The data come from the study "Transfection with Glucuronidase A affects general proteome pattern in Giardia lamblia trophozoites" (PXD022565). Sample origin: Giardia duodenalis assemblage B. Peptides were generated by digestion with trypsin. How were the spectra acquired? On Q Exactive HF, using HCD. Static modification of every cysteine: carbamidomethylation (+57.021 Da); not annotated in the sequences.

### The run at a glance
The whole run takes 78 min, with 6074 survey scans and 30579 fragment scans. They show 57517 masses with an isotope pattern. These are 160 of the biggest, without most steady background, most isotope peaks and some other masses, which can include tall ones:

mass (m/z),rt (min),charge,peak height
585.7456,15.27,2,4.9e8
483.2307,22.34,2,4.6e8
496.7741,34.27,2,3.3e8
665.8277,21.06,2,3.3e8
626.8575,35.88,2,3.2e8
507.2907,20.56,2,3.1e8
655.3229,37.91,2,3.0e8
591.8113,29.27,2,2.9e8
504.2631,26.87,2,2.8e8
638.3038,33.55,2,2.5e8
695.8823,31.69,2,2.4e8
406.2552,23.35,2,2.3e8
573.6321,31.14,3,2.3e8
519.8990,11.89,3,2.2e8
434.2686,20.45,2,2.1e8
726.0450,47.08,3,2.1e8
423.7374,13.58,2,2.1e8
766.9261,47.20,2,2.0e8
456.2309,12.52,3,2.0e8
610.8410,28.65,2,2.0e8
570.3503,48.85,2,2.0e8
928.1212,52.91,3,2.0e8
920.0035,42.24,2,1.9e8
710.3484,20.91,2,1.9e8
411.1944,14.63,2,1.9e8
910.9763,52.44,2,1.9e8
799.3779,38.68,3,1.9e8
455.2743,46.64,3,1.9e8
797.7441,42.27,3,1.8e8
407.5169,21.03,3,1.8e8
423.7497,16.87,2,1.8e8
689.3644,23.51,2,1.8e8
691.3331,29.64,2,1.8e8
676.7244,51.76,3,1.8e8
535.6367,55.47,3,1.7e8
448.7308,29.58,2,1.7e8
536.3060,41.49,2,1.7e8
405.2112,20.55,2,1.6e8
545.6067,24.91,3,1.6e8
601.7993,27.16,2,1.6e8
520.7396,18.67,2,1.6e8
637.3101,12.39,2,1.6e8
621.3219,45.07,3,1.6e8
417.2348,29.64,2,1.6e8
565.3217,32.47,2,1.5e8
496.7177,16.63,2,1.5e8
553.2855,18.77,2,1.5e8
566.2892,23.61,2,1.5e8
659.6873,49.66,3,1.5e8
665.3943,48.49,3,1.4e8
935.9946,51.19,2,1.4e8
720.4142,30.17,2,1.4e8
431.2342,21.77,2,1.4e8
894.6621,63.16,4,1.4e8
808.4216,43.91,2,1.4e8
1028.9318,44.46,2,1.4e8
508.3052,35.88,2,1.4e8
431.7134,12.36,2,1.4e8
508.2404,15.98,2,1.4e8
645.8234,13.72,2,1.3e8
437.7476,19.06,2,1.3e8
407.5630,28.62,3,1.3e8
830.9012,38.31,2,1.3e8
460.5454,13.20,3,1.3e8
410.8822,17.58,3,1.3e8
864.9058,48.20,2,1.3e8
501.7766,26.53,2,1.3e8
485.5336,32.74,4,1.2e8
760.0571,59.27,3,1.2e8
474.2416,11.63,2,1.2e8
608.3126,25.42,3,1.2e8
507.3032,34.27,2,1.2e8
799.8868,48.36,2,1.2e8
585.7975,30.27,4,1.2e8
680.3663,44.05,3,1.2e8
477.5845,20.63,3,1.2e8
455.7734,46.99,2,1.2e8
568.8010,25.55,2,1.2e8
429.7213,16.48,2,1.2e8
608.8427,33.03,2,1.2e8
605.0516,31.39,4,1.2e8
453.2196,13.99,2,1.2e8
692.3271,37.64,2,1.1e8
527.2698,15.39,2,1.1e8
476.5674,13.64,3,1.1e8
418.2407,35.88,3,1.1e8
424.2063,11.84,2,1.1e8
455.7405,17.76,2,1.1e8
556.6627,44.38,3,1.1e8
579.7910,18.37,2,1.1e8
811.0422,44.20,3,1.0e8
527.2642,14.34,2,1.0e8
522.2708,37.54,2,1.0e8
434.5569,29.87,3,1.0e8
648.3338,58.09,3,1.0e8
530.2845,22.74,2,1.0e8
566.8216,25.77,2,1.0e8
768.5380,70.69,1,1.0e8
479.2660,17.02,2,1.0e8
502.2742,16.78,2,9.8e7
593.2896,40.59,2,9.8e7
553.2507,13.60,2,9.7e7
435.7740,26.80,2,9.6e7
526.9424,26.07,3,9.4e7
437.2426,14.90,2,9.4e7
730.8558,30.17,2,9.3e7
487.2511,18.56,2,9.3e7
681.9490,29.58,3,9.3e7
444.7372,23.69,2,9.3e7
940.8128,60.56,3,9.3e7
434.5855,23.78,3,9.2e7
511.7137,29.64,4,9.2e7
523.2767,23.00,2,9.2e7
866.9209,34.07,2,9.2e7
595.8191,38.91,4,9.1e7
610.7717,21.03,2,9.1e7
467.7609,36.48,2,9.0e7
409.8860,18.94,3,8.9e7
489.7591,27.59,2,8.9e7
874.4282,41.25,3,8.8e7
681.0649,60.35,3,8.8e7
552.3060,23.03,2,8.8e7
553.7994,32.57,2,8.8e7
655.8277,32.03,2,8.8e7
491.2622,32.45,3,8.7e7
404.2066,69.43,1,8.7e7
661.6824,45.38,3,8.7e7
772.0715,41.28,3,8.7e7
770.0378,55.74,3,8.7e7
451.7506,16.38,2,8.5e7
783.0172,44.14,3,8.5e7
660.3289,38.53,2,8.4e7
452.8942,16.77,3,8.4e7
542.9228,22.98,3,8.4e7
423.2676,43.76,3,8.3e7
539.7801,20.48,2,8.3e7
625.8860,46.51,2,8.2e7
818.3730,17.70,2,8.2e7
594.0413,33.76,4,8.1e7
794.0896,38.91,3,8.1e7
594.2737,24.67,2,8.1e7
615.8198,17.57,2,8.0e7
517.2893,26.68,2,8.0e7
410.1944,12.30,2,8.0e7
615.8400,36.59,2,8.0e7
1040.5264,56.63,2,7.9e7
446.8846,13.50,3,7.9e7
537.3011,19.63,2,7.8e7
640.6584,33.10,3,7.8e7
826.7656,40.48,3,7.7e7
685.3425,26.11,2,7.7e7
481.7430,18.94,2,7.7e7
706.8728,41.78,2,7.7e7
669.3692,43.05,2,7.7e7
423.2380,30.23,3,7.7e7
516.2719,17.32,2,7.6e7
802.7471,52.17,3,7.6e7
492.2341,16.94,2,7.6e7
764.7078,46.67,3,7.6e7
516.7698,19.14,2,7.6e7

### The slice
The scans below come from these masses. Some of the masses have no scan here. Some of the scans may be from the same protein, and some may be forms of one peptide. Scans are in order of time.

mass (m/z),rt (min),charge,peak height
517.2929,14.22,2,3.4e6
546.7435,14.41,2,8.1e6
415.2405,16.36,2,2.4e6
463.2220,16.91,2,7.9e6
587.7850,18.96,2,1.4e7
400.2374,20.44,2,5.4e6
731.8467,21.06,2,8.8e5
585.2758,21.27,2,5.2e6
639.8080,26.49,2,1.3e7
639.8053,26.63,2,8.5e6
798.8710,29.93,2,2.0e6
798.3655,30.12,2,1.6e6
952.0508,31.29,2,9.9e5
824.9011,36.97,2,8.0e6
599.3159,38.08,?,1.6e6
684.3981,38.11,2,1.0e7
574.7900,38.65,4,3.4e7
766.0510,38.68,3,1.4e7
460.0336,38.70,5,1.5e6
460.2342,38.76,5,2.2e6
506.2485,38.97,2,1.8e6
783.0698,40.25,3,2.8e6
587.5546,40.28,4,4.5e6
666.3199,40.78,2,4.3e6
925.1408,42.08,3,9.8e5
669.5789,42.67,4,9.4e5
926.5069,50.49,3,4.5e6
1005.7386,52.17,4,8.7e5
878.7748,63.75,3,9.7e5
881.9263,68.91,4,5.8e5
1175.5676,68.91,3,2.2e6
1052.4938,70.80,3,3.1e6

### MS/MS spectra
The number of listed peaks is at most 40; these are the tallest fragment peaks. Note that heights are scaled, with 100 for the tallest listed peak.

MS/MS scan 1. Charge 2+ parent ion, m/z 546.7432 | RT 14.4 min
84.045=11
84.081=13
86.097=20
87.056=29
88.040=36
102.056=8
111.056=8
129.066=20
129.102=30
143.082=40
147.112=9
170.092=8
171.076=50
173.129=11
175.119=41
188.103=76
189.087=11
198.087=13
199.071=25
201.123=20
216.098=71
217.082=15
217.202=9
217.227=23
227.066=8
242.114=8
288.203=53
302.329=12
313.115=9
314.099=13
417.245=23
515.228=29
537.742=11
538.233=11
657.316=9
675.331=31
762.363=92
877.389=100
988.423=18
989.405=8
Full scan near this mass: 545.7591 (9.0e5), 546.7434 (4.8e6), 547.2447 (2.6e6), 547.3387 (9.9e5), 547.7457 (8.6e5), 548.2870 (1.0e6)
Assignment: NTDSEEELR
Estimated probability: 99%
Peak identities:
y(1): 175.12
y(2): 288.20
y(3): 417.25
y(5): 675.33
y(6): 762.36
y(7): 877.39
b(2): 216.10
y(5)-H2O: 657.32
b(2)-H2O: 198.09
b(2)-NH3: 199.07
b(3)-H2O: 313.12
b(3)-NH3: 314.10
a(1): 87.06
a(2): 188.10
p-H2O 2+: 537.74
p-NH3 2+: 538.23
internal TD-CO: 189.09
internal TD: 217.08
immonium E-H2O: 84.05
immonium L/I: 86.10
immonium D: 88.04
immonium E: 102.06

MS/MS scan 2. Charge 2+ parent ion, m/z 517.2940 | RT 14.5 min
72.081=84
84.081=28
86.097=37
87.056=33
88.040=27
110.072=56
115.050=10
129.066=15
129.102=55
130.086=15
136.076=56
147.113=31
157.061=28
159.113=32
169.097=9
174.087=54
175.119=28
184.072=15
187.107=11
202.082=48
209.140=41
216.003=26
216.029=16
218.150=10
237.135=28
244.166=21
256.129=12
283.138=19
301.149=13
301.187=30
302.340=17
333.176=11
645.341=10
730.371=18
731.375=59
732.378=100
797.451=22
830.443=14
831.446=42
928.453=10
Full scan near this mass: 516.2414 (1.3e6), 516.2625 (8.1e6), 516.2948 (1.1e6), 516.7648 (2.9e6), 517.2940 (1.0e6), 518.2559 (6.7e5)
Assignment: HVLTHIGEK
Estimated probability: 90%
Peak identities:
y(1): 147.11
y(3): 333.18
y(7): 797.45
b(2): 237.14
y(1)-H2O: 129.10
y(1)-NH3: 130.09
a(2): 209.14
immonium V: 72.08
immonium K-NH3: 84.08
immonium L/I: 86.10
immonium H: 110.07

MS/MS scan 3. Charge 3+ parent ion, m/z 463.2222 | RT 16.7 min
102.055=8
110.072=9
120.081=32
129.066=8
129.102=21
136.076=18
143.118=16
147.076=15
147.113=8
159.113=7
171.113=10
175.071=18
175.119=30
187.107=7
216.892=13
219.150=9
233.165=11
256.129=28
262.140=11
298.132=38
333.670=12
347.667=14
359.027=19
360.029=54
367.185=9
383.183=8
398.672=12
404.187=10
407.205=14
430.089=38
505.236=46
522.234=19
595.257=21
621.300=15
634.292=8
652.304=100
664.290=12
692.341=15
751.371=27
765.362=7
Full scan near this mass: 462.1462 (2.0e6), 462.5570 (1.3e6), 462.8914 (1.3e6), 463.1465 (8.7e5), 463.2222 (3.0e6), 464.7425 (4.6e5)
Assignment: ADRHDVAVDMTR as its M+2 isotope
Estimated probability: 90%
Peak identities:
y(1): 175.12
y(3): 407.21
y(4): 522.23
y(5): 621.30
y(6): 692.34
b(5): 595.26
b(5) 2+: 298.13
b(6) 2+: 347.67
b(7): 765.36
b(7) 2+: 383.18
immonium H: 110.07

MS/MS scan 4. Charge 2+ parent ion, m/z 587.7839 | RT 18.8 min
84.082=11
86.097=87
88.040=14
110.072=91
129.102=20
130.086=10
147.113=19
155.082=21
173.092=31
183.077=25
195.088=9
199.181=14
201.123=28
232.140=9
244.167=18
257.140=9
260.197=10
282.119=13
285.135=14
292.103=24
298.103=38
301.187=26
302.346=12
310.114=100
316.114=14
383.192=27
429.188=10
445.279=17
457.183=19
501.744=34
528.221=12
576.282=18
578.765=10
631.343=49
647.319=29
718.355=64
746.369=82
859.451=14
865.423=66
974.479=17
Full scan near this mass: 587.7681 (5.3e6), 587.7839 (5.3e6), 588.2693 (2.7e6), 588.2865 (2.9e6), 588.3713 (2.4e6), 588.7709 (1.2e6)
Assignment: EADIDGEGQIK
Estimated probability: 99%
Peak identities:
y(1): 147.11
y(2): 260.20
y(4): 445.28
y(6): 631.34
y(7): 746.37
y(8): 859.45
y(9): 974.48
b(3): 316.11
y(1)-H2O: 129.10
y(1)-NH3: 130.09
b(2)-H2O: 183.08
b(3)-H2O: 298.10
a(2): 173.09
immonium K-NH3: 84.08
immonium L/I: 86.10
immonium D: 88.04
Looks chimeric with: DGHFAAGSMGPK, charge 2, m/z 587.77; its peaks: y(2) 244.17, y(3) 301.19, b(3) 310.11, b(4) 457.18, b(5) 528.22, y(6) 576.28, y(7) 647.32, y(8) 718.36, y(9) 865.42

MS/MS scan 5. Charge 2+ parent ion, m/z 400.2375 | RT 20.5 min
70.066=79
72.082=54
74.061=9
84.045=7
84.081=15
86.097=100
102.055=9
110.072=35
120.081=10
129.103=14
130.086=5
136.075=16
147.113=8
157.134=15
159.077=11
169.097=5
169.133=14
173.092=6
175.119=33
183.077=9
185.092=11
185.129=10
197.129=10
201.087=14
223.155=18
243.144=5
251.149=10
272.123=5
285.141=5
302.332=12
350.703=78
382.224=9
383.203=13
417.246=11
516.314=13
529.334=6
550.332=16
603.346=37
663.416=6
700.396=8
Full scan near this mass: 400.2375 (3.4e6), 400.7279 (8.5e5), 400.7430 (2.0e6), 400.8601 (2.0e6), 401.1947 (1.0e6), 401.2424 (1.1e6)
Assignment: VPSVIER
Estimated probability: 99%
Peak identities:
y(1): 175.12
y(3): 417.25
y(4): 516.31
y(5): 603.35
y(6): 700.40
y(6) 2+: 350.70
b(2): 197.13
a(2): 169.13
internal PS: 185.09
immonium P: 70.07
immonium V: 72.08
immonium E-H2O: 84.05
immonium L/I: 86.10
immonium E: 102.06

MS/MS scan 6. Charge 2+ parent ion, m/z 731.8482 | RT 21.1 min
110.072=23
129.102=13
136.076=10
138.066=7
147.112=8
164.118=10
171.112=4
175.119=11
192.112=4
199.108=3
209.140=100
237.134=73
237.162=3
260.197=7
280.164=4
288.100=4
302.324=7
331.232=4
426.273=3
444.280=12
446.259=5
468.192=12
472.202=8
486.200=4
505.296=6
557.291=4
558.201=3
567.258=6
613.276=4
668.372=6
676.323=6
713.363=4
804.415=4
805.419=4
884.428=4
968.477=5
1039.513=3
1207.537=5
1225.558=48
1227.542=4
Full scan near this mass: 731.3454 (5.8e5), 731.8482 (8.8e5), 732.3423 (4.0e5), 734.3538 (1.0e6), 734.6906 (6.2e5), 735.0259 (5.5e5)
Assignment: HVPEDTDYSGTLK as its M+1 isotope
Estimated probability: 99%
Peak identities:
y(1): 147.11
y(2): 260.20
y(5): 505.30
y(8): 884.43
y(11): 1225.56
y(11) 2+: 613.28
b(2): 237.13
y(1)-H2O: 129.10
y(11)-H2O: 1207.54
a(2): 209.14
internal PEDTD: 558.20
immonium H: 110.07
immonium Y: 136.08

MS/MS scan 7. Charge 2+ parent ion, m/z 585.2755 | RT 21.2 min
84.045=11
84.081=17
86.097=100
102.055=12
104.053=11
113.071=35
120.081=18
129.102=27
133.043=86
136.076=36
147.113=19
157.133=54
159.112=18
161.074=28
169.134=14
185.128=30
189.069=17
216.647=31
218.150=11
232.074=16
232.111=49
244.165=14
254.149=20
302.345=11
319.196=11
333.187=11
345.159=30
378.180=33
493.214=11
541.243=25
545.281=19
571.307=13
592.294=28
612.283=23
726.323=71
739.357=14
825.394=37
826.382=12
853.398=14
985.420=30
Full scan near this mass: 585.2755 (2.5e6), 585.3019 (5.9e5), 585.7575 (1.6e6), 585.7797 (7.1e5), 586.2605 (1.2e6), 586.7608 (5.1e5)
Assignment: LACVNAYCAK
Estimated probability: 99%
Peak identities:
y(1): 147.11
y(2): 218.15
y(3): 378.18
y(4): 541.24
y(5): 612.28
y(6): 726.32
y(7): 825.39
y(8): 985.42
y(8) 2+: 493.21
b(2): 185.13
b(3): 345.16
y(1)-H2O: 129.10
a(2): 157.13
internal AC: 232.07
immonium K-NH3: 84.08
immonium L/I: 86.10
immonium C(cam): 133.04
immonium Y: 136.08
Looks chimeric with: GMENFGSEATK, charge 2, m/z 585.76; its peaks: b(2) 189.07, y(3) 319.20, y(6) 592.29, y(7) 739.36, y(8) 853.40

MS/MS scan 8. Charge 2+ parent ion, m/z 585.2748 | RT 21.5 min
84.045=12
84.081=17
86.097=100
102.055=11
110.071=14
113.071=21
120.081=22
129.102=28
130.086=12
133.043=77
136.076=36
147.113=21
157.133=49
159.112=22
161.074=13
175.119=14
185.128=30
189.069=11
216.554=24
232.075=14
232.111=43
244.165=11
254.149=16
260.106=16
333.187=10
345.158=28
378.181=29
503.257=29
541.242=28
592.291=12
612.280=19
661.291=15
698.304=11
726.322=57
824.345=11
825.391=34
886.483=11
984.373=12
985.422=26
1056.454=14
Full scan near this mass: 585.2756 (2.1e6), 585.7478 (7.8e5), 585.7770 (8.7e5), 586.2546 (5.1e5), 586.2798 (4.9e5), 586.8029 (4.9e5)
Same precursor as scan 7 and at about the same time. The peaks in common include scan 7's b(3), y(1), y(3), y(4), y(5), y(6), y(7) and y(8).
Assignment: LACVNAYCAK
Estimated probability: 99%
Peak identities:
y(1): 147.11
y(3): 378.18
y(4): 541.24
y(5): 612.28
y(6): 726.32
y(7): 825.39
y(8): 985.42
y(9): 1056.45
b(2): 185.13
b(3): 345.16
y(1)-H2O: 129.10
y(1)-NH3: 130.09
a(2): 157.13
internal AC: 232.08
internal CV-CO: 232.11
internal CV: 260.11
immonium K-NH3: 84.08
immonium L/I: 86.10
immonium C(cam): 133.04
immonium Y: 136.08

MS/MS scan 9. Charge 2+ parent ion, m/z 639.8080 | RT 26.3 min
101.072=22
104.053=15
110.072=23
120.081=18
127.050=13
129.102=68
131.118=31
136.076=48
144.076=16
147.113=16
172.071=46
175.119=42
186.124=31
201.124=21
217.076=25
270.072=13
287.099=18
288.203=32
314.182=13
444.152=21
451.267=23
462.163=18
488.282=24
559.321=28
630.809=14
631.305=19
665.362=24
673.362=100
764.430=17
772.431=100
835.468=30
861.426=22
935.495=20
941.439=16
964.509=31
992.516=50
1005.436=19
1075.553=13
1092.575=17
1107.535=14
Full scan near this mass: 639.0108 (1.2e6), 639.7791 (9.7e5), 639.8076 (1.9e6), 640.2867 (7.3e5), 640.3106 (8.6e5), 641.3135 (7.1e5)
Assignment: NGDGYVNAAELR
Estimated probability: 99%
Peak identities:
y(1): 175.12
y(2): 288.20
y(4): 488.28
y(5): 559.32
y(6): 673.36
y(7): 772.43
y(8): 935.50
y(9): 992.52
y(10): 1107.54
b(2): 172.07
b(3): 287.10
b(3)-NH3: 270.07
a(2): 144.08
immonium Y: 136.08

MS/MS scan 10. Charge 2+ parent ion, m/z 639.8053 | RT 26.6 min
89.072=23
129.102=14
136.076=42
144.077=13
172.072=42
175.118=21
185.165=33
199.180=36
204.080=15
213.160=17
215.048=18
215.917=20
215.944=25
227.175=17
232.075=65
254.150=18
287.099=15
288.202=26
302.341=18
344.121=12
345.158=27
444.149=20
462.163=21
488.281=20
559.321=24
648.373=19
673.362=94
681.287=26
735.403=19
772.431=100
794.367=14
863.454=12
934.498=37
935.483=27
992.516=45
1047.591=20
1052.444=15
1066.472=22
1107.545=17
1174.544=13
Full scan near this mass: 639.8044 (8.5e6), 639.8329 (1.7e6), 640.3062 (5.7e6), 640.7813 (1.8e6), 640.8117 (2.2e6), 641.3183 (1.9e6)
Same precursor as scan 9 and at about the same time. Shared peaks include scan 9's y(2), y(4), y(5), y(6), y(7), y(8), y(9) and y(10).
Assignment: NGDGYVNAAELR
Estimated probability: 99%
Peak identities:
y(1): 175.12
y(2): 288.20
y(4): 488.28
y(5): 559.32
y(6): 673.36
y(7): 772.43
y(8): 935.48
y(9): 992.52
y(10): 1107.55
b(2): 172.07
b(3): 287.10
b(4): 344.12
a(2): 144.08
immonium Y: 136.08

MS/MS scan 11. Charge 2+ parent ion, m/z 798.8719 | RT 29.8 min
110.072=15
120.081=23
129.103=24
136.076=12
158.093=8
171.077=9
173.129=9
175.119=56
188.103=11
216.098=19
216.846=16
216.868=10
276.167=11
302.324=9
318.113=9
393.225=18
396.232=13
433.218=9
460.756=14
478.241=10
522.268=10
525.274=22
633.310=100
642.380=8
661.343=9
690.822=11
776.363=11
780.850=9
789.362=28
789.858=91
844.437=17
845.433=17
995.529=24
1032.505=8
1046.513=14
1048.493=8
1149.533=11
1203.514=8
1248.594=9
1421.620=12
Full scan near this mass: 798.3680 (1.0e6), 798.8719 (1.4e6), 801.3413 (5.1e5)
Assignment: NTDSEEELREAFR as its M+1 isotope
Estimated probability: 99%
Peak identities:
y(1): 175.12
y(3): 393.23
y(4): 522.27
y(6) 2+: 396.23
y(7) 2+: 460.76
y(8) 2+: 525.27
y(10) 2+: 633.31
y(11) 2+: 690.82
b(2): 216.10
b(10): 1203.51
b(12): 1421.62
y(1)-NH3: 158.09
y(5)-NH3: 661.34
y(8)-NH3: 1032.51
y(10)-NH3: 1248.59
a(2): 188.10
p-H2O 2+: 789.36
p-NH3 2+: 789.86
immonium F: 120.08

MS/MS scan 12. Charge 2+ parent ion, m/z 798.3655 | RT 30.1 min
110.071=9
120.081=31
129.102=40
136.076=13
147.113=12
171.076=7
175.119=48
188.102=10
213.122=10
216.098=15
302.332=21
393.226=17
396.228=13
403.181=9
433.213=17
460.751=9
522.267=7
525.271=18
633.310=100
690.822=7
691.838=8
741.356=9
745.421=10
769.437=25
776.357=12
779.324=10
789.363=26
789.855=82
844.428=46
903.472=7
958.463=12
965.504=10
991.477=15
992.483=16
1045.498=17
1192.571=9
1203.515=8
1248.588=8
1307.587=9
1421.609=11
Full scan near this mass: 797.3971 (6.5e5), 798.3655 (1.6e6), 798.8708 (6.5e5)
Assignment: NTDSEEELREAFR
Estimated probability: 99%
Peak identities:
y(1): 175.12
y(3): 393.23
y(4): 522.27
y(6) 2+: 396.23
y(7) 2+: 460.75
y(8) 2+: 525.27
y(10) 2+: 633.31
y(11) 2+: 690.82
y(12) 2+: 741.36
b(2): 216.10
b(10): 1203.52
b(12): 1421.61
y(7)-NH3: 903.47
y(10)-NH3: 1248.59
a(2): 188.10
p-H2O 2+: 789.36
p-NH3 2+: 789.86
immonium F: 120.08

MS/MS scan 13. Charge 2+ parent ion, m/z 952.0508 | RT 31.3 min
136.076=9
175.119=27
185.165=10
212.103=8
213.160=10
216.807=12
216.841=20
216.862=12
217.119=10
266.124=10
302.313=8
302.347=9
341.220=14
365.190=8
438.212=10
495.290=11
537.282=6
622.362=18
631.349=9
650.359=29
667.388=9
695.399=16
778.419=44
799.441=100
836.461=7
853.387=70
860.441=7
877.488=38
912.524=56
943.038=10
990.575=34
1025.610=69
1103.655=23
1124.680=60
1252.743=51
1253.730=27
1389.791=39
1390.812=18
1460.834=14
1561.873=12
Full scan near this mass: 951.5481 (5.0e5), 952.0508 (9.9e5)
Assignment: unknown

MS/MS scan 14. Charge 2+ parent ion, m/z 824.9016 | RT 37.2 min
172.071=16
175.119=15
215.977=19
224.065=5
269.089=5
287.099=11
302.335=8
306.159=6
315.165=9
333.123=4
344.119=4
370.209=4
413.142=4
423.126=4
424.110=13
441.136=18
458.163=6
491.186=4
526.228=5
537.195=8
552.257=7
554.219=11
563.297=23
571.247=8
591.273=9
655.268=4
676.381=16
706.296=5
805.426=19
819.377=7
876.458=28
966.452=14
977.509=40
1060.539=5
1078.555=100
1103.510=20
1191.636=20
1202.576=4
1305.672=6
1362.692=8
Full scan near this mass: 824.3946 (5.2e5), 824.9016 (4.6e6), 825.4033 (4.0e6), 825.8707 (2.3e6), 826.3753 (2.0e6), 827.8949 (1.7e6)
Assignment: NGDGNITTAELGTVMR
Estimated probability: 99%
Peak identities:
y(1): 175.12
y(2): 306.16
y(5): 563.30
y(6): 676.38
y(7): 805.43
y(8): 876.46
y(9): 977.51
y(10): 1078.56
y(11): 1191.64
y(12): 1305.67
y(13): 1362.69
b(2): 172.07
b(3): 287.10
b(4): 344.12
b(5): 458.16
b(6): 571.25
y(10)-H2O: 1060.54
b(3)-H2O: 269.09
b(5)-NH3: 441.14
b(6)-NH3: 554.22
b(7)-NH3: 655.27

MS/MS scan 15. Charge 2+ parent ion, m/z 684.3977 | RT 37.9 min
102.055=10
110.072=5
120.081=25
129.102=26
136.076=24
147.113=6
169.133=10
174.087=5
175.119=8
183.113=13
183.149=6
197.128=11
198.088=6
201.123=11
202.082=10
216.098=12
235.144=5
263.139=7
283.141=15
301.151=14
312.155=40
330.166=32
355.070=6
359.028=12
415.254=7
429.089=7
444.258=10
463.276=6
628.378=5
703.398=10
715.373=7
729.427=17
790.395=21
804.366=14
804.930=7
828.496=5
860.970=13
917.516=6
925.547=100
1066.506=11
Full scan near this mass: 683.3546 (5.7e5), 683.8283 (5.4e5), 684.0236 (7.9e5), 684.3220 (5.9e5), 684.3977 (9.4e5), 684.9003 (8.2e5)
Assignment: LSEIPVTALPATR
Estimated probability: 99%
Peak identities:
y(1): 175.12
y(4): 444.26
y(6): 628.38
y(7): 729.43
y(8): 828.50
y(9): 925.55
y(9) 2+: 463.28
b(2): 201.12
b(3): 330.17
b(2)-H2O: 183.11
b(3)-H2O: 312.16
internal PV-CO: 169.13
internal PV: 197.13
immonium E: 102.06

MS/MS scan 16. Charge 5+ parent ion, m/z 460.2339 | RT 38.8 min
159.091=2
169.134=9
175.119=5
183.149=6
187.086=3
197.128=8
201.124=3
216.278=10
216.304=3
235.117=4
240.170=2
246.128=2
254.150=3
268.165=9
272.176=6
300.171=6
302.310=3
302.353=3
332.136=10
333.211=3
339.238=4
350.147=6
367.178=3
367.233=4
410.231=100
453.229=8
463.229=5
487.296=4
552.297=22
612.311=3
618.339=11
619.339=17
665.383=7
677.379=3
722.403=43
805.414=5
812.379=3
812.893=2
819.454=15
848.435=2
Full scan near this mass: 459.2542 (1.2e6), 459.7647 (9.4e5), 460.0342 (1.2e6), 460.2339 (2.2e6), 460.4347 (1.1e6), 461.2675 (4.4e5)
Assignment: HPDIPICIHLDHGDTLESVK as its M+1 isotope
Estimated probability: 80%
Not ruled out: something else - 20%
Peak identities:
y(3): 333.21
y(8): 848.44
y(14) 2+: 812.38
b(2): 235.12
b(3): 350.15
b(4): 463.23
b(16) 3+: 612.31
b(3)-H2O: 332.14

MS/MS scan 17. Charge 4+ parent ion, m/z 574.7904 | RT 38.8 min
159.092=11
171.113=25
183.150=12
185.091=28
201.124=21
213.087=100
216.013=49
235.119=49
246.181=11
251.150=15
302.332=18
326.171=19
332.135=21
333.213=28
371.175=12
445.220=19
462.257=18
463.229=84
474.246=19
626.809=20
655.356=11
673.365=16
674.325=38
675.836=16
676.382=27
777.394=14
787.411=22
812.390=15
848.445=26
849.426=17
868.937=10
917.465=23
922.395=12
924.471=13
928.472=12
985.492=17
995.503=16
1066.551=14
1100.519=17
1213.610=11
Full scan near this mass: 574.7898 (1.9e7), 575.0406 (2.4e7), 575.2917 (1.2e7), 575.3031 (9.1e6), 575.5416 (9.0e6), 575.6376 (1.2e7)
Assignment: HPDIPICIHLDHGDTLESVK
Estimated probability: 99%
Peak identities:
y(2): 246.18
y(3): 333.21
y(4): 462.26
y(6): 676.38
y(8): 848.45
y(9): 985.49
y(10): 1100.52
y(11): 1213.61
y(12) 2+: 675.84
y(14) 2+: 812.39
y(15) 2+: 868.94
y(16) 2+: 917.47
b(2): 235.12
b(4): 463.23
b(6): 673.37
b(3)-H2O: 332.14
b(4)-H2O: 445.22
b(6)-H2O: 655.36
b(8)-H2O: 928.47
internal PD-CO: 185.09
internal PD: 213.09
internal IH: 251.15
internal PDI: 326.17
internal PIC: 371.18
Looks chimeric with: AVTTVWAAHIAEPAMR, charge 3, m/z 575.31; its peaks: b(2) 171.11, y(4) 474.25, y(6) 674.33, y(7) 787.41, y(8) 924.47, y(9) 995.50, y(10) 1066.55

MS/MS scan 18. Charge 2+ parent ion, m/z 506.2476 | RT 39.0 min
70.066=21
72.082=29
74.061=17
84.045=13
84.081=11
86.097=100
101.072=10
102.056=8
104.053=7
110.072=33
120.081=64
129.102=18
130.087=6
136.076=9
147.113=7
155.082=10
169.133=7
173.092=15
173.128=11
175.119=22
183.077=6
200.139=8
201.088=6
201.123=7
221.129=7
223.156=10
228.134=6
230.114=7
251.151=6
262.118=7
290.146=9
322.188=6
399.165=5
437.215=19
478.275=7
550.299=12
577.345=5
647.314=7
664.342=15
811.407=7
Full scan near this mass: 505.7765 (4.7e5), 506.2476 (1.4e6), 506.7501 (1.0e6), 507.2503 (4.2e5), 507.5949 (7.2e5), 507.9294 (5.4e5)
Assignment: EAFNLFDR
Estimated probability: 99%
Peak identities:
y(1): 175.12
y(2): 290.15
y(3): 437.22
y(4): 550.30
y(5): 664.34
y(6): 811.41
b(2): 201.09
y(5)-NH3: 647.31
b(2)-H2O: 183.08
a(1): 102.06
a(2): 173.09
internal NL-CO: 200.14
internal NL: 228.13
internal FN: 262.12
immonium E-H2O: 84.05
immonium L/I: 86.10
immonium F: 120.08

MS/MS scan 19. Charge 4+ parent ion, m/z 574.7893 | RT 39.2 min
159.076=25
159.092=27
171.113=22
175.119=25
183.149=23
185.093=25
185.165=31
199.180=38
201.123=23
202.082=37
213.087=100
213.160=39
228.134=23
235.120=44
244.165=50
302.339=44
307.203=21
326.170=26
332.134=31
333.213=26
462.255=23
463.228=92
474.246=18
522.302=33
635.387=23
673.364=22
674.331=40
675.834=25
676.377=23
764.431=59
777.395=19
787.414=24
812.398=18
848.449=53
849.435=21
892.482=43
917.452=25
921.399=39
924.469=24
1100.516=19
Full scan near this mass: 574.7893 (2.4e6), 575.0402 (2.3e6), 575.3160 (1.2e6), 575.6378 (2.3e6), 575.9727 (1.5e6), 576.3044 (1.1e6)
The same precursor as scan 17 and at about the same time. Shared peaks include scan 17's y(3), y(4), y(6), y(8), y(10), y(12) 2+, y(14) 2+ and y(16) 2+.
Assignment: HPDIPICIHLDHGDTLESVK
Estimated probability: 90%
Peak identities:
y(3): 333.21
y(4): 462.26
y(6): 676.38
y(8): 848.45
y(10): 1100.52
y(12) 2+: 675.83
y(14) 2+: 812.40
y(16) 2+: 917.45
b(2): 235.12
b(4): 463.23
b(6): 673.36
b(3)-H2O: 332.13
internal PDI: 326.17
Looks chimeric with: AVTTVWAAHIAEPAMR, charge 3, m/z 575.31; its peaks: b(2) 171.11, y(1) 175.12, y(4) 474.25, y(6) 674.33, y(7) 787.41, y(8) 924.47

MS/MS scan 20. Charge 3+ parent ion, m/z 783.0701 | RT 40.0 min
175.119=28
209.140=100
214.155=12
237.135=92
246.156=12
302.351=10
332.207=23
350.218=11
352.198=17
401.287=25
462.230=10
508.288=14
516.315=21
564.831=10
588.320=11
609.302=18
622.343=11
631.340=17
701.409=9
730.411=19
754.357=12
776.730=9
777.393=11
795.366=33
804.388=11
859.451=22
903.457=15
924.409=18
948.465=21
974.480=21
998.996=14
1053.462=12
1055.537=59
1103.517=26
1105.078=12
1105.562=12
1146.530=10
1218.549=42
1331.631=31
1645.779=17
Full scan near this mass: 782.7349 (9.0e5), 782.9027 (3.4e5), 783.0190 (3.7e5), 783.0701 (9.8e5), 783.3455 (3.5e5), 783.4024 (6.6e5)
Assignment: HVLTHIGEKLDEDEVDDLLR as its M+1 isotope
Estimated probability: 99%
Peak identities:
y(1): 175.12
y(3): 401.29
y(4): 516.32
y(5): 631.34
y(6): 730.41
y(7): 859.45
y(8): 974.48
y(9): 1103.52
y(10): 1218.55
y(11): 1331.63
y(14): 1645.78
y(16) 2+: 948.47
y(17) 2+: 999.00
y(18) 2+: 1055.54
y(19) 2+: 1105.08
b(2): 237.14
b(3): 350.22
b(5): 588.32
b(6): 701.41
b(9) 2+: 508.29
b(10) 2+: 564.83
b(11) 2+: 622.34
b(3)-H2O: 332.21
a(2): 209.14
p-H2O 3+: 776.73
internal LTH: 352.20

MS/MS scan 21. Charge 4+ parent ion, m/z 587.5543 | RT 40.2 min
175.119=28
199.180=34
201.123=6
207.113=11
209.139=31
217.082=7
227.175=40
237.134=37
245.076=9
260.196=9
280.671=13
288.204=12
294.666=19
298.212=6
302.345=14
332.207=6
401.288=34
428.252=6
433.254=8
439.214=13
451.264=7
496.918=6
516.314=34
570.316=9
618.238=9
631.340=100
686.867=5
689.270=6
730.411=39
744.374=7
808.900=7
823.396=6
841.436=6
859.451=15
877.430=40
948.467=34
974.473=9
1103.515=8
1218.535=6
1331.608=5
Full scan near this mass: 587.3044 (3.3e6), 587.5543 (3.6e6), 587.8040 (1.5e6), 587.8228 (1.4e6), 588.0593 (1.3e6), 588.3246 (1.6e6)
Assignment: HVLTHIGEKLDEDEVDDLLR as its M+1 isotope
Estimated probability: 99%
Peak identities:
y(1): 175.12
y(2): 288.20
y(3): 401.29
y(4): 516.31
y(5): 631.34
y(6): 730.41
y(7): 859.45
y(8): 974.47
y(9): 1103.52
y(10): 1218.54
y(11): 1331.61
y(14) 2+: 823.40
y(16) 2+: 948.47
b(2): 237.13
b(4): 451.26
b(5) 2+: 294.67
b(12) 2+: 686.87
b(13) 2+: 744.37
b(14) 2+: 808.90
y(7)-H2O: 841.44
b(3)-H2O: 332.21
b(4)-H2O: 433.25
b(5)-H2O: 570.32
a(2): 209.14
internal LL-CO: 199.18
internal DE-CO: 217.08
internal LL: 227.18
internal DE: 245.08
internal IGEK: 428.25

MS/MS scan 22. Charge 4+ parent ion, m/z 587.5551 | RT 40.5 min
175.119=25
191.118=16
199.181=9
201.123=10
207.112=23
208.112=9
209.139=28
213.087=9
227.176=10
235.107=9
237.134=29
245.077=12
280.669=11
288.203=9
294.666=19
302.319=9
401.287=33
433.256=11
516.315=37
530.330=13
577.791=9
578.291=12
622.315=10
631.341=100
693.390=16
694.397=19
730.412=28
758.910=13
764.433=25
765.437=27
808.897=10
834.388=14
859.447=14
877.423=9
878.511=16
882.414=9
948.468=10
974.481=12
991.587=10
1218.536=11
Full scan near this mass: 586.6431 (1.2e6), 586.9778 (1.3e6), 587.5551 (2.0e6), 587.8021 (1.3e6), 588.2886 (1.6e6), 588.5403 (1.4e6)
Assignment: HVLTHIGEKLDEDEVDDLLR as its M+1 isotope
Estimated probability: 99%
Peak identities:
y(1): 175.12
y(2): 288.20
y(3): 401.29
y(4): 516.32
y(5): 631.34
y(6): 730.41
y(7): 859.45
y(8): 974.48
y(10): 1218.54
y(16) 2+: 948.47
b(2): 237.13
b(5) 2+: 294.67
b(14) 2+: 808.90
b(4)-H2O: 433.26
a(2): 209.14
internal LL-CO: 199.18
internal LL: 227.18
internal DE: 245.08

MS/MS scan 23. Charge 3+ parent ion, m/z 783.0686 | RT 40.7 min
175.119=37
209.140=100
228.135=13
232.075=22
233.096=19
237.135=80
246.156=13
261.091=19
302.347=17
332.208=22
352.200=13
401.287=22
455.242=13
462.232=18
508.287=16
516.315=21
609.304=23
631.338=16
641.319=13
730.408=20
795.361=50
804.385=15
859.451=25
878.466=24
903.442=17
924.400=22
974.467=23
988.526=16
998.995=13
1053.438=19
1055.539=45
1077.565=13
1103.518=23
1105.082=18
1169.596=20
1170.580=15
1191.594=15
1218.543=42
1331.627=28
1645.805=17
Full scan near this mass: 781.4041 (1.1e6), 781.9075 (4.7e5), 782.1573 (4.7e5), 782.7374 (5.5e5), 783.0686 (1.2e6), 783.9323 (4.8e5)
Assignment: HVLTHIGEKLDEDEVDDLLR as its M+1 isotope
Estimated probability: 99%
Peak identities:
y(1): 175.12
y(3): 401.29
y(4): 516.32
y(5): 631.34
y(6): 730.41
y(7): 859.45
y(8): 974.47
y(9): 1103.52
y(10): 1218.54
y(11): 1331.63
y(14): 1645.81
y(17) 2+: 999.00
y(18) 2+: 1055.54
y(19) 2+: 1105.08
b(2): 237.14
b(9) 2+: 508.29
b(3)-H2O: 332.21
a(2): 209.14
internal LTH: 352.20

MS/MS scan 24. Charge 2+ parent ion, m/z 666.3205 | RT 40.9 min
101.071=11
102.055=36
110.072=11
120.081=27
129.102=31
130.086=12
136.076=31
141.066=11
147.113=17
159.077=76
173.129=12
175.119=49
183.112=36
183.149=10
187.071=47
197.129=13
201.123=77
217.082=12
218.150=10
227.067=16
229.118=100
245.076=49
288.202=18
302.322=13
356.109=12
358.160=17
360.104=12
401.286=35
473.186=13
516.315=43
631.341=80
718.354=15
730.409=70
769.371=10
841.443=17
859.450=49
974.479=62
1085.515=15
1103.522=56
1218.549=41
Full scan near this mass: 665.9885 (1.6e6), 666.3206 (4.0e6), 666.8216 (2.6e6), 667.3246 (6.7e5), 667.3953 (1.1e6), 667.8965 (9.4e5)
Assignment: LDEDEVDDLLR
Estimated probability: 99%
Peak identities:
y(1): 175.12
y(2): 288.20
y(3): 401.29
y(4): 516.32
y(5): 631.34
y(6): 730.41
y(7): 859.45
y(8): 974.48
y(9): 1103.52
y(10): 1218.55
b(2): 229.12
b(3): 358.16
b(4): 473.19
y(7)-H2O: 841.44
y(9)-H2O: 1085.52
a(2): 201.12
internal DE-CO: 217.08
internal DE-H2O: 227.07
internal DE: 245.08
internal DED: 360.10
immonium E: 102.06

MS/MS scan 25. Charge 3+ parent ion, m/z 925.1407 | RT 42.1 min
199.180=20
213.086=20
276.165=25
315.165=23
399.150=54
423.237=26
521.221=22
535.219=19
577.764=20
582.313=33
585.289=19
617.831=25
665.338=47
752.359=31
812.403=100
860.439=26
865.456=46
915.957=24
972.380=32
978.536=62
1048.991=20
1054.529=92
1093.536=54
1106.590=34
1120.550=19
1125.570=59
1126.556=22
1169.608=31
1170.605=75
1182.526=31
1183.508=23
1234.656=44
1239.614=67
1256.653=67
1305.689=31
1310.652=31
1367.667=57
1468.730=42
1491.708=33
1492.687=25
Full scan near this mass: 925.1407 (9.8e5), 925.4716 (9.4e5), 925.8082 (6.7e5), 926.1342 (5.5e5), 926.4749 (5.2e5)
Assignment: LLQSSHQAIQGAATGANAEIFNQFTR
Estimated probability: 99%
Peak identities:
y(2): 276.17
y(3): 423.24
y(5): 665.34
y(6): 812.40
y(8): 1054.53
y(9): 1125.57
y(10): 1239.61
y(11): 1310.65
y(12): 1367.67
y(13): 1468.73
b(8): 865.46
b(9): 978.54
b(10): 1106.59
b(11) 2+: 582.31
b(12): 1234.66
b(12) 2+: 617.83
b(13): 1305.69
b(18) 2+: 860.44
b(19)-H2O 2+: 915.96
a(2): 199.18

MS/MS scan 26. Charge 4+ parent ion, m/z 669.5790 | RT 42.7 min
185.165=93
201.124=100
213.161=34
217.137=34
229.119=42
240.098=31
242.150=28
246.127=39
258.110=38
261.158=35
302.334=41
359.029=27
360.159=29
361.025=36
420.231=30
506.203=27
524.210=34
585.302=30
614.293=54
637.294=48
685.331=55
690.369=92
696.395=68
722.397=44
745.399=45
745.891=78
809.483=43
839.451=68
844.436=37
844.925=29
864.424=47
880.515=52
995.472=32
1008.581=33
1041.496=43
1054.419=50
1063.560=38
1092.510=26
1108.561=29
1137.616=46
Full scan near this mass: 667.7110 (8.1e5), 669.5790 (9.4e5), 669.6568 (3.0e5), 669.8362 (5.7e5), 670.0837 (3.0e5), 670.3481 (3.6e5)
Assignment: EHEQICQEIQPLKDQLAFYER as its M+1 isotope
Estimated probability: 90%
Peak identities:
y(4): 614.29
y(5): 685.33
y(8): 1041.50
y(9) 2+: 585.30
y(11) 2+: 690.37
b(4): 524.21
b(5): 637.29
b(8): 1054.42
y(12)-H2O 2+: 745.40
y(12)-NH3 2+: 745.89
b(4)-H2O: 506.20

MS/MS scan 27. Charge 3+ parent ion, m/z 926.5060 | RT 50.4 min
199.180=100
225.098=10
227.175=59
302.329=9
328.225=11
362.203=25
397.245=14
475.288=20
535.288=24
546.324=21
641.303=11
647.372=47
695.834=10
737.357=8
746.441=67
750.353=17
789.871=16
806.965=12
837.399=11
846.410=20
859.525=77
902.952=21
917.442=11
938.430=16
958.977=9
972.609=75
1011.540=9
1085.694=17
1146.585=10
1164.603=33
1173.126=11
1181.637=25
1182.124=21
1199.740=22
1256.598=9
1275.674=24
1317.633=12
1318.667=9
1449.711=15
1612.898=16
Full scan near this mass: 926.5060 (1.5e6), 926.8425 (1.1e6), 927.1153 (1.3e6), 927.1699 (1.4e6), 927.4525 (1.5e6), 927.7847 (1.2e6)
Assignment: IITSPGSVHASNPGMQNLLIVTALNTK as its M+1 isotope
Estimated probability: 99%
Peak identities:
y(3): 362.20
y(4): 475.29
y(5): 546.32
y(6): 647.37
y(7): 746.44
y(8): 859.53
y(9): 972.61
y(10): 1085.69
y(11): 1199.74
y(15): 1612.90
y(15) 2+: 806.97
y(19) 2+: 1011.54
y(23) 2+: 1181.64
y(25) 2+: 1275.67
b(2): 227.18
b(3): 328.23
b(12): 1164.60
b(14): 1318.67
b(15): 1449.71
b(17) 2+: 846.41
b(18) 2+: 902.95
y(23)-NH3 2+: 1173.13
b(4)-H2O: 397.25
b(12)-H2O: 1146.59
b(17)-H2O 2+: 837.40
a(2): 199.18
internal PGMQNL: 641.30

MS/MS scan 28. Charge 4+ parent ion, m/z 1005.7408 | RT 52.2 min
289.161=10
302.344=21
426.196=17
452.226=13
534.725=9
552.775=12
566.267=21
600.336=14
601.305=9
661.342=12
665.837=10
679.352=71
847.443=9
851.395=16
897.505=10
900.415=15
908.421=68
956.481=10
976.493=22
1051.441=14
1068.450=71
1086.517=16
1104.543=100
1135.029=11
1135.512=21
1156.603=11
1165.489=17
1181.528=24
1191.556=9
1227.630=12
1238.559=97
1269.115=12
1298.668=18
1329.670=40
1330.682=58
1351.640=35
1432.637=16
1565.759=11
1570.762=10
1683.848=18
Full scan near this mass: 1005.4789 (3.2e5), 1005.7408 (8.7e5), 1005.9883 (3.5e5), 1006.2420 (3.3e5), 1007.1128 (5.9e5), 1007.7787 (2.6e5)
Assignment: ERAPPQPAEQPPPLTADDEDNIATIIGICGGDLNYNR as its M+2 isotope
Estimated probability: 95%
Peak identities:
y(2): 289.16
y(3): 452.23
y(4): 566.27
y(7): 851.40
y(7) 2+: 426.20
y(8): 908.42
y(9): 1068.45
y(9) 2+: 534.73
y(10): 1181.53
y(11): 1238.56
y(12): 1351.64
y(14): 1565.76
b(6): 679.35
b(8): 847.44
b(9): 976.49
b(10): 1104.54
b(10) 2+: 552.78
b(11) 2+: 601.31
b(12): 1298.67
b(21) 2+: 1135.03
b(22) 2+: 1191.56
y(9)-NH3: 1051.44
b(6)-H2O: 661.34
b(10)-H2O: 1086.52

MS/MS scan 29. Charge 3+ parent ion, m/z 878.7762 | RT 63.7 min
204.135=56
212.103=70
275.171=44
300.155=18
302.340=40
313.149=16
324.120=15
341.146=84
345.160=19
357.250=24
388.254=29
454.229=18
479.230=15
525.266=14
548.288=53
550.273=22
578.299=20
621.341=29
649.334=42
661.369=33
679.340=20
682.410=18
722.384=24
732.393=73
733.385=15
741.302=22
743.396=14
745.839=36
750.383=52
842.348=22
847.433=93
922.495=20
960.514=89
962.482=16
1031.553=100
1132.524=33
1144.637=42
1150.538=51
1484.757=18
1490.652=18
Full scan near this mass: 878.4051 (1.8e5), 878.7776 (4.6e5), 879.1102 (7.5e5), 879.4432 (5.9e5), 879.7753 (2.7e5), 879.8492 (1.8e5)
Assignment: APSFFVTPDSTPNELALDALCLAGK
Estimated probability: 99%
Peak identities:
y(2): 204.14
y(3): 275.17
y(4): 388.25
y(5): 548.29
y(6): 661.37
y(9): 960.51
y(10): 1031.55
y(11): 1144.64
y(14): 1484.76
b(5): 550.27
b(6): 649.33
b(7): 750.38
b(8): 847.43
b(11): 1150.54
b(11)-H2O: 1132.52
a(6): 621.34
a(7): 722.38
internal PN: 212.10
internal ALD: 300.16
internal TPN: 313.15
internal PNE: 341.15
internal ALC: 345.16
internal PNEL: 454.23
internal PSFF: 479.23
internal PNELA: 525.27
internal PSFFV: 578.30
internal PSFFVT: 679.34

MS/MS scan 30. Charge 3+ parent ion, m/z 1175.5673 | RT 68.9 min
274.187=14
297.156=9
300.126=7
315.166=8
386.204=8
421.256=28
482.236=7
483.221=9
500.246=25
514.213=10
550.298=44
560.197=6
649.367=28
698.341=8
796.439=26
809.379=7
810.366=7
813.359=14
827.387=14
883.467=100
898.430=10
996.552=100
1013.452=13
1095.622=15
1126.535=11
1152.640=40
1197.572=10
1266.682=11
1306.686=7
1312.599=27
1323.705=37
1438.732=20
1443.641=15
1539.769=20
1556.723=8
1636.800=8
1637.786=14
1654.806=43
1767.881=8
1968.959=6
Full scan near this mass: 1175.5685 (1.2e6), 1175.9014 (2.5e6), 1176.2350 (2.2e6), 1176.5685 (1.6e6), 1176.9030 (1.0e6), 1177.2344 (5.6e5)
Assignment: SLGQNPTEADLADMINSIDTDGNGVISFVEFVR
Estimated probability: 99%
Peak identities:
y(2): 274.19
y(3): 421.26
y(4): 550.30
y(5): 649.37
y(6): 796.44
y(7): 883.47
y(8): 996.55
y(9): 1095.62
y(10): 1152.64
y(11): 1266.68
y(12): 1323.71
y(13): 1438.73
y(14): 1539.77
y(15): 1654.81
y(16): 1767.88
y(18): 1968.96
b(4): 386.20
b(5): 500.25
b(7): 698.34
b(8): 827.39
b(9): 898.43
b(10): 1013.45
b(11): 1126.54
b(12): 1197.57
b(13): 1312.60
b(14): 1443.64
b(15): 1556.72
y(12)-NH3: 1306.69
y(15)-H2O: 1636.80
y(15)-NH3: 1637.79
b(5)-H2O: 482.24
b(5)-NH3: 483.22
b(8)-H2O: 809.38
b(8)-NH3: 810.37
internal INS-H2O: 297.16
internal INS: 315.17
internal PTEAD: 514.21

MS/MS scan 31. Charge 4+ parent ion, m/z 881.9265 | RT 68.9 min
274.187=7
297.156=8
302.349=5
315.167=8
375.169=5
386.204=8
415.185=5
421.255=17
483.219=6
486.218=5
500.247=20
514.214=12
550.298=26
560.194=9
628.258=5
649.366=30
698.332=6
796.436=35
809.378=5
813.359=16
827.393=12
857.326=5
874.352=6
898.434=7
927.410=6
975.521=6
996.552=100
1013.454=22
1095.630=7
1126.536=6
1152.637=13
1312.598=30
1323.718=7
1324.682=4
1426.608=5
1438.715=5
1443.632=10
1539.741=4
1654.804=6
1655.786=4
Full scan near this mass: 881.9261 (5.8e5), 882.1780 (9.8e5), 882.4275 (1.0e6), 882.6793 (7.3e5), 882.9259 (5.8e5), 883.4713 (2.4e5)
Same neutral mass as scan 30, at another charge and at about the same time. The peaks in common include scan 30's y(5), y(6), y(8), y(9), y(10), y(12), y(13) and y(15).
Assignment: SLGQNPTEADLADMINSIDTDGNGVISFVEFVR
Estimated probability: 99%
Peak identities:
y(2): 274.19
y(3): 421.26
y(4): 550.30
y(5): 649.37
y(6): 796.44
y(8): 996.55
y(9): 1095.63
y(10): 1152.64
y(12): 1323.72
y(13): 1438.72
y(15): 1654.80
b(4): 386.20
b(5): 500.25
b(8): 827.39
b(9): 898.43
b(10): 1013.45
b(11): 1126.54
b(13): 1312.60
b(14): 1443.63
b(5)-NH3: 483.22
b(8)-H2O: 809.38
b(14)-NH3: 1426.61
internal INS-H2O: 297.16
internal INS: 315.17
internal DLAD: 415.19
internal PTEAD: 514.21

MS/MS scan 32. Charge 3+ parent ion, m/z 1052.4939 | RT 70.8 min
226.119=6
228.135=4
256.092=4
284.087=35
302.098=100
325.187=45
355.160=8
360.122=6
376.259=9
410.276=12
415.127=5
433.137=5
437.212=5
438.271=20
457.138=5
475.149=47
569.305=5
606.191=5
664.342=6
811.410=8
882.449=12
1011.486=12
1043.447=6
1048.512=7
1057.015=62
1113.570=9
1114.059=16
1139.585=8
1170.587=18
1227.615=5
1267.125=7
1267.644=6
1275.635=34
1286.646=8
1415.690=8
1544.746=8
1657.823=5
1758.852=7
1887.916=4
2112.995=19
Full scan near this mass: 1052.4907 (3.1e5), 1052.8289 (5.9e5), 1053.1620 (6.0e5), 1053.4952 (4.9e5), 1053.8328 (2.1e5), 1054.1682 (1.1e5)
Against scan 18, this peptide measures about 2143.98 Da heavier. Recurring here: scan 18's y(3), y(5) and y(6).
Assignment: [Acetyl]-MEGDMPINLPQETLEEFKEAFNLFDR
Estimated probability: 99%
Peak identities:
y(3): 437.21
y(5): 664.34
y(6): 811.41
y(7): 882.45
y(8): 1011.49
y(9): 1139.59
y(10): 1286.65
y(11): 1415.69
y(12): 1544.75
y(13): 1657.82
y(14): 1758.85
y(15): 1887.92
y(17): 2113.00
y(17) 2+: 1057.02
y(18) 2+: 1113.57
y(19) 2+: 1170.59
y(21) 2+: 1275.64
b(3): 360.12
b(4): 475.15
b(5): 606.19
b(9): 1043.45
y(17)-NH3 2+: 1048.51
y(21)-NH3 2+: 1267.13
b(4)-H2O: 457.14
internal PQ: 226.12
internal IN: 228.14
internal EGD-H2O: 284.09
internal EGD: 302.10
internal PIN: 325.19
internal PQE: 355.16
internal EGDM: 433.14
internal PINL: 438.27

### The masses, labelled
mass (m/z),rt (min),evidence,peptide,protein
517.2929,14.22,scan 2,HVLTHIGEK,Calmodulin/ calcium-binding protein/ EF-Hand superfamily protein (A0A132NND3)
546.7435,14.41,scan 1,NTDSEEELR,Calmodulin/ calcium-binding protein/ EF-Hand superfamily protein (A0A132NND3)
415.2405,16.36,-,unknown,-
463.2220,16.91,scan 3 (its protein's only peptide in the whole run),ADRHDVAVDMTR as its M+2 isotope,Dynein regulatory complex protein 12 (A0A132NMJ8) (rests on one peptide)
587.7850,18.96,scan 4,EADIDGEGQIK,Calmodulin/ calcium-binding protein/ EF-Hand superfamily protein (A0A132NND3)
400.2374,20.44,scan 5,VPSVIER,-
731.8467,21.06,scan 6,HVPEDTDYSGTLK as its M+1 isotope,-
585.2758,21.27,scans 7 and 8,LACVNAYCAK,-
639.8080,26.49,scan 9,NGDGYVNAAELR,Calmodulin/ calcium-binding protein/ EF-Hand superfamily protein (A0A132NND3)
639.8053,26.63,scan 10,NGDGYVNAAELR,Calmodulin/ calcium-binding protein/ EF-Hand superfamily protein (A0A132NND3)
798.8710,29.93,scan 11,NTDSEEELREAFR as its M+1 isotope,Calmodulin/ calcium-binding protein/ EF-Hand superfamily protein (A0A132NND3)
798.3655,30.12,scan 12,NTDSEEELREAFR,Calmodulin/ calcium-binding protein/ EF-Hand superfamily protein (A0A132NND3)
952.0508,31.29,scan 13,unknown,-
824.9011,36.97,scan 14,NGDGNITTAELGTVMR,Calmodulin/ calcium-binding protein/ EF-Hand superfamily protein (A0A132NND3)
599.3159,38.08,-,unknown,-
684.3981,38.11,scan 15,LSEIPVTALPATR,-
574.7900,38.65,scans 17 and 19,HPDIPICIHLDHGDTLESVK,-
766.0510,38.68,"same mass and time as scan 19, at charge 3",HPDIPICIHLDHGDTLESVK,-
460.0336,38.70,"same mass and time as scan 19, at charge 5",HPDIPICIHLDHGDTLESVK,-
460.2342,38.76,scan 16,HPDIPICIHLDHGDTLESVK as its M+1 isotope (uncertain),-
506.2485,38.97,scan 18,EAFNLFDR,Calmodulin/ calcium-binding protein/ EF-Hand superfamily protein (A0A132NND3)
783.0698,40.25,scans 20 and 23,HVLTHIGEKLDEDEVDDLLR as its M+1 isotope,Calmodulin/ calcium-binding protein/ EF-Hand superfamily protein (A0A132NND3)
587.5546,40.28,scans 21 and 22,HVLTHIGEKLDEDEVDDLLR as its M+1 isotope,Calmodulin/ calcium-binding protein/ EF-Hand superfamily protein (A0A132NND3)
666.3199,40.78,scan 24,LDEDEVDDLLR,Calmodulin/ calcium-binding protein/ EF-Hand superfamily protein (A0A132NND3)
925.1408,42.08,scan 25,LLQSSHQAIQGAATGANAEIFNQFTR,-
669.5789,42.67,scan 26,EHEQICQEIQPLKDQLAFYER as its M+1 isotope,-
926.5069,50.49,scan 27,IITSPGSVHASNPGMQNLLIVTALNTK as its M+1 isotope,-
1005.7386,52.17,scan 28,ERAPPQPAEQPPPLTADDEDNIATIIGICGGDLNYNR as its M+2 isotope,-
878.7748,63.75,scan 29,APSFFVTPDSTPNELALDALCLAGK,-
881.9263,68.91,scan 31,SLGQNPTEADLADMINSIDTDGNGVISFVEFVR,Calmodulin/ calcium-binding protein/ EF-Hand superfamily protein (A0A132NND3)
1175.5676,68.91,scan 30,SLGQNPTEADLADMINSIDTDGNGVISFVEFVR,Calmodulin/ calcium-binding protein/ EF-Hand superfamily protein (A0A132NND3)
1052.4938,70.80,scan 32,[Acetyl]-MEGDMPINLPQETLEEFKEAFNLFDR,Calmodulin/ calcium-binding protein/ EF-Hand superfamily protein (A0A132NND3)

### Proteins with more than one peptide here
- Scans 1, 2, 4, 9, 10, 11, 12, 14, 18, 20, 21, 22, 23, 24, 30, 31 and 32: 11 peptides of Calmodulin/ calcium-binding protein/ EF-Hand superfamily protein (QR46_4440, A0A132NND3). These scans cover residues 1-75, 83-95 and 100-142 of its 153 residues.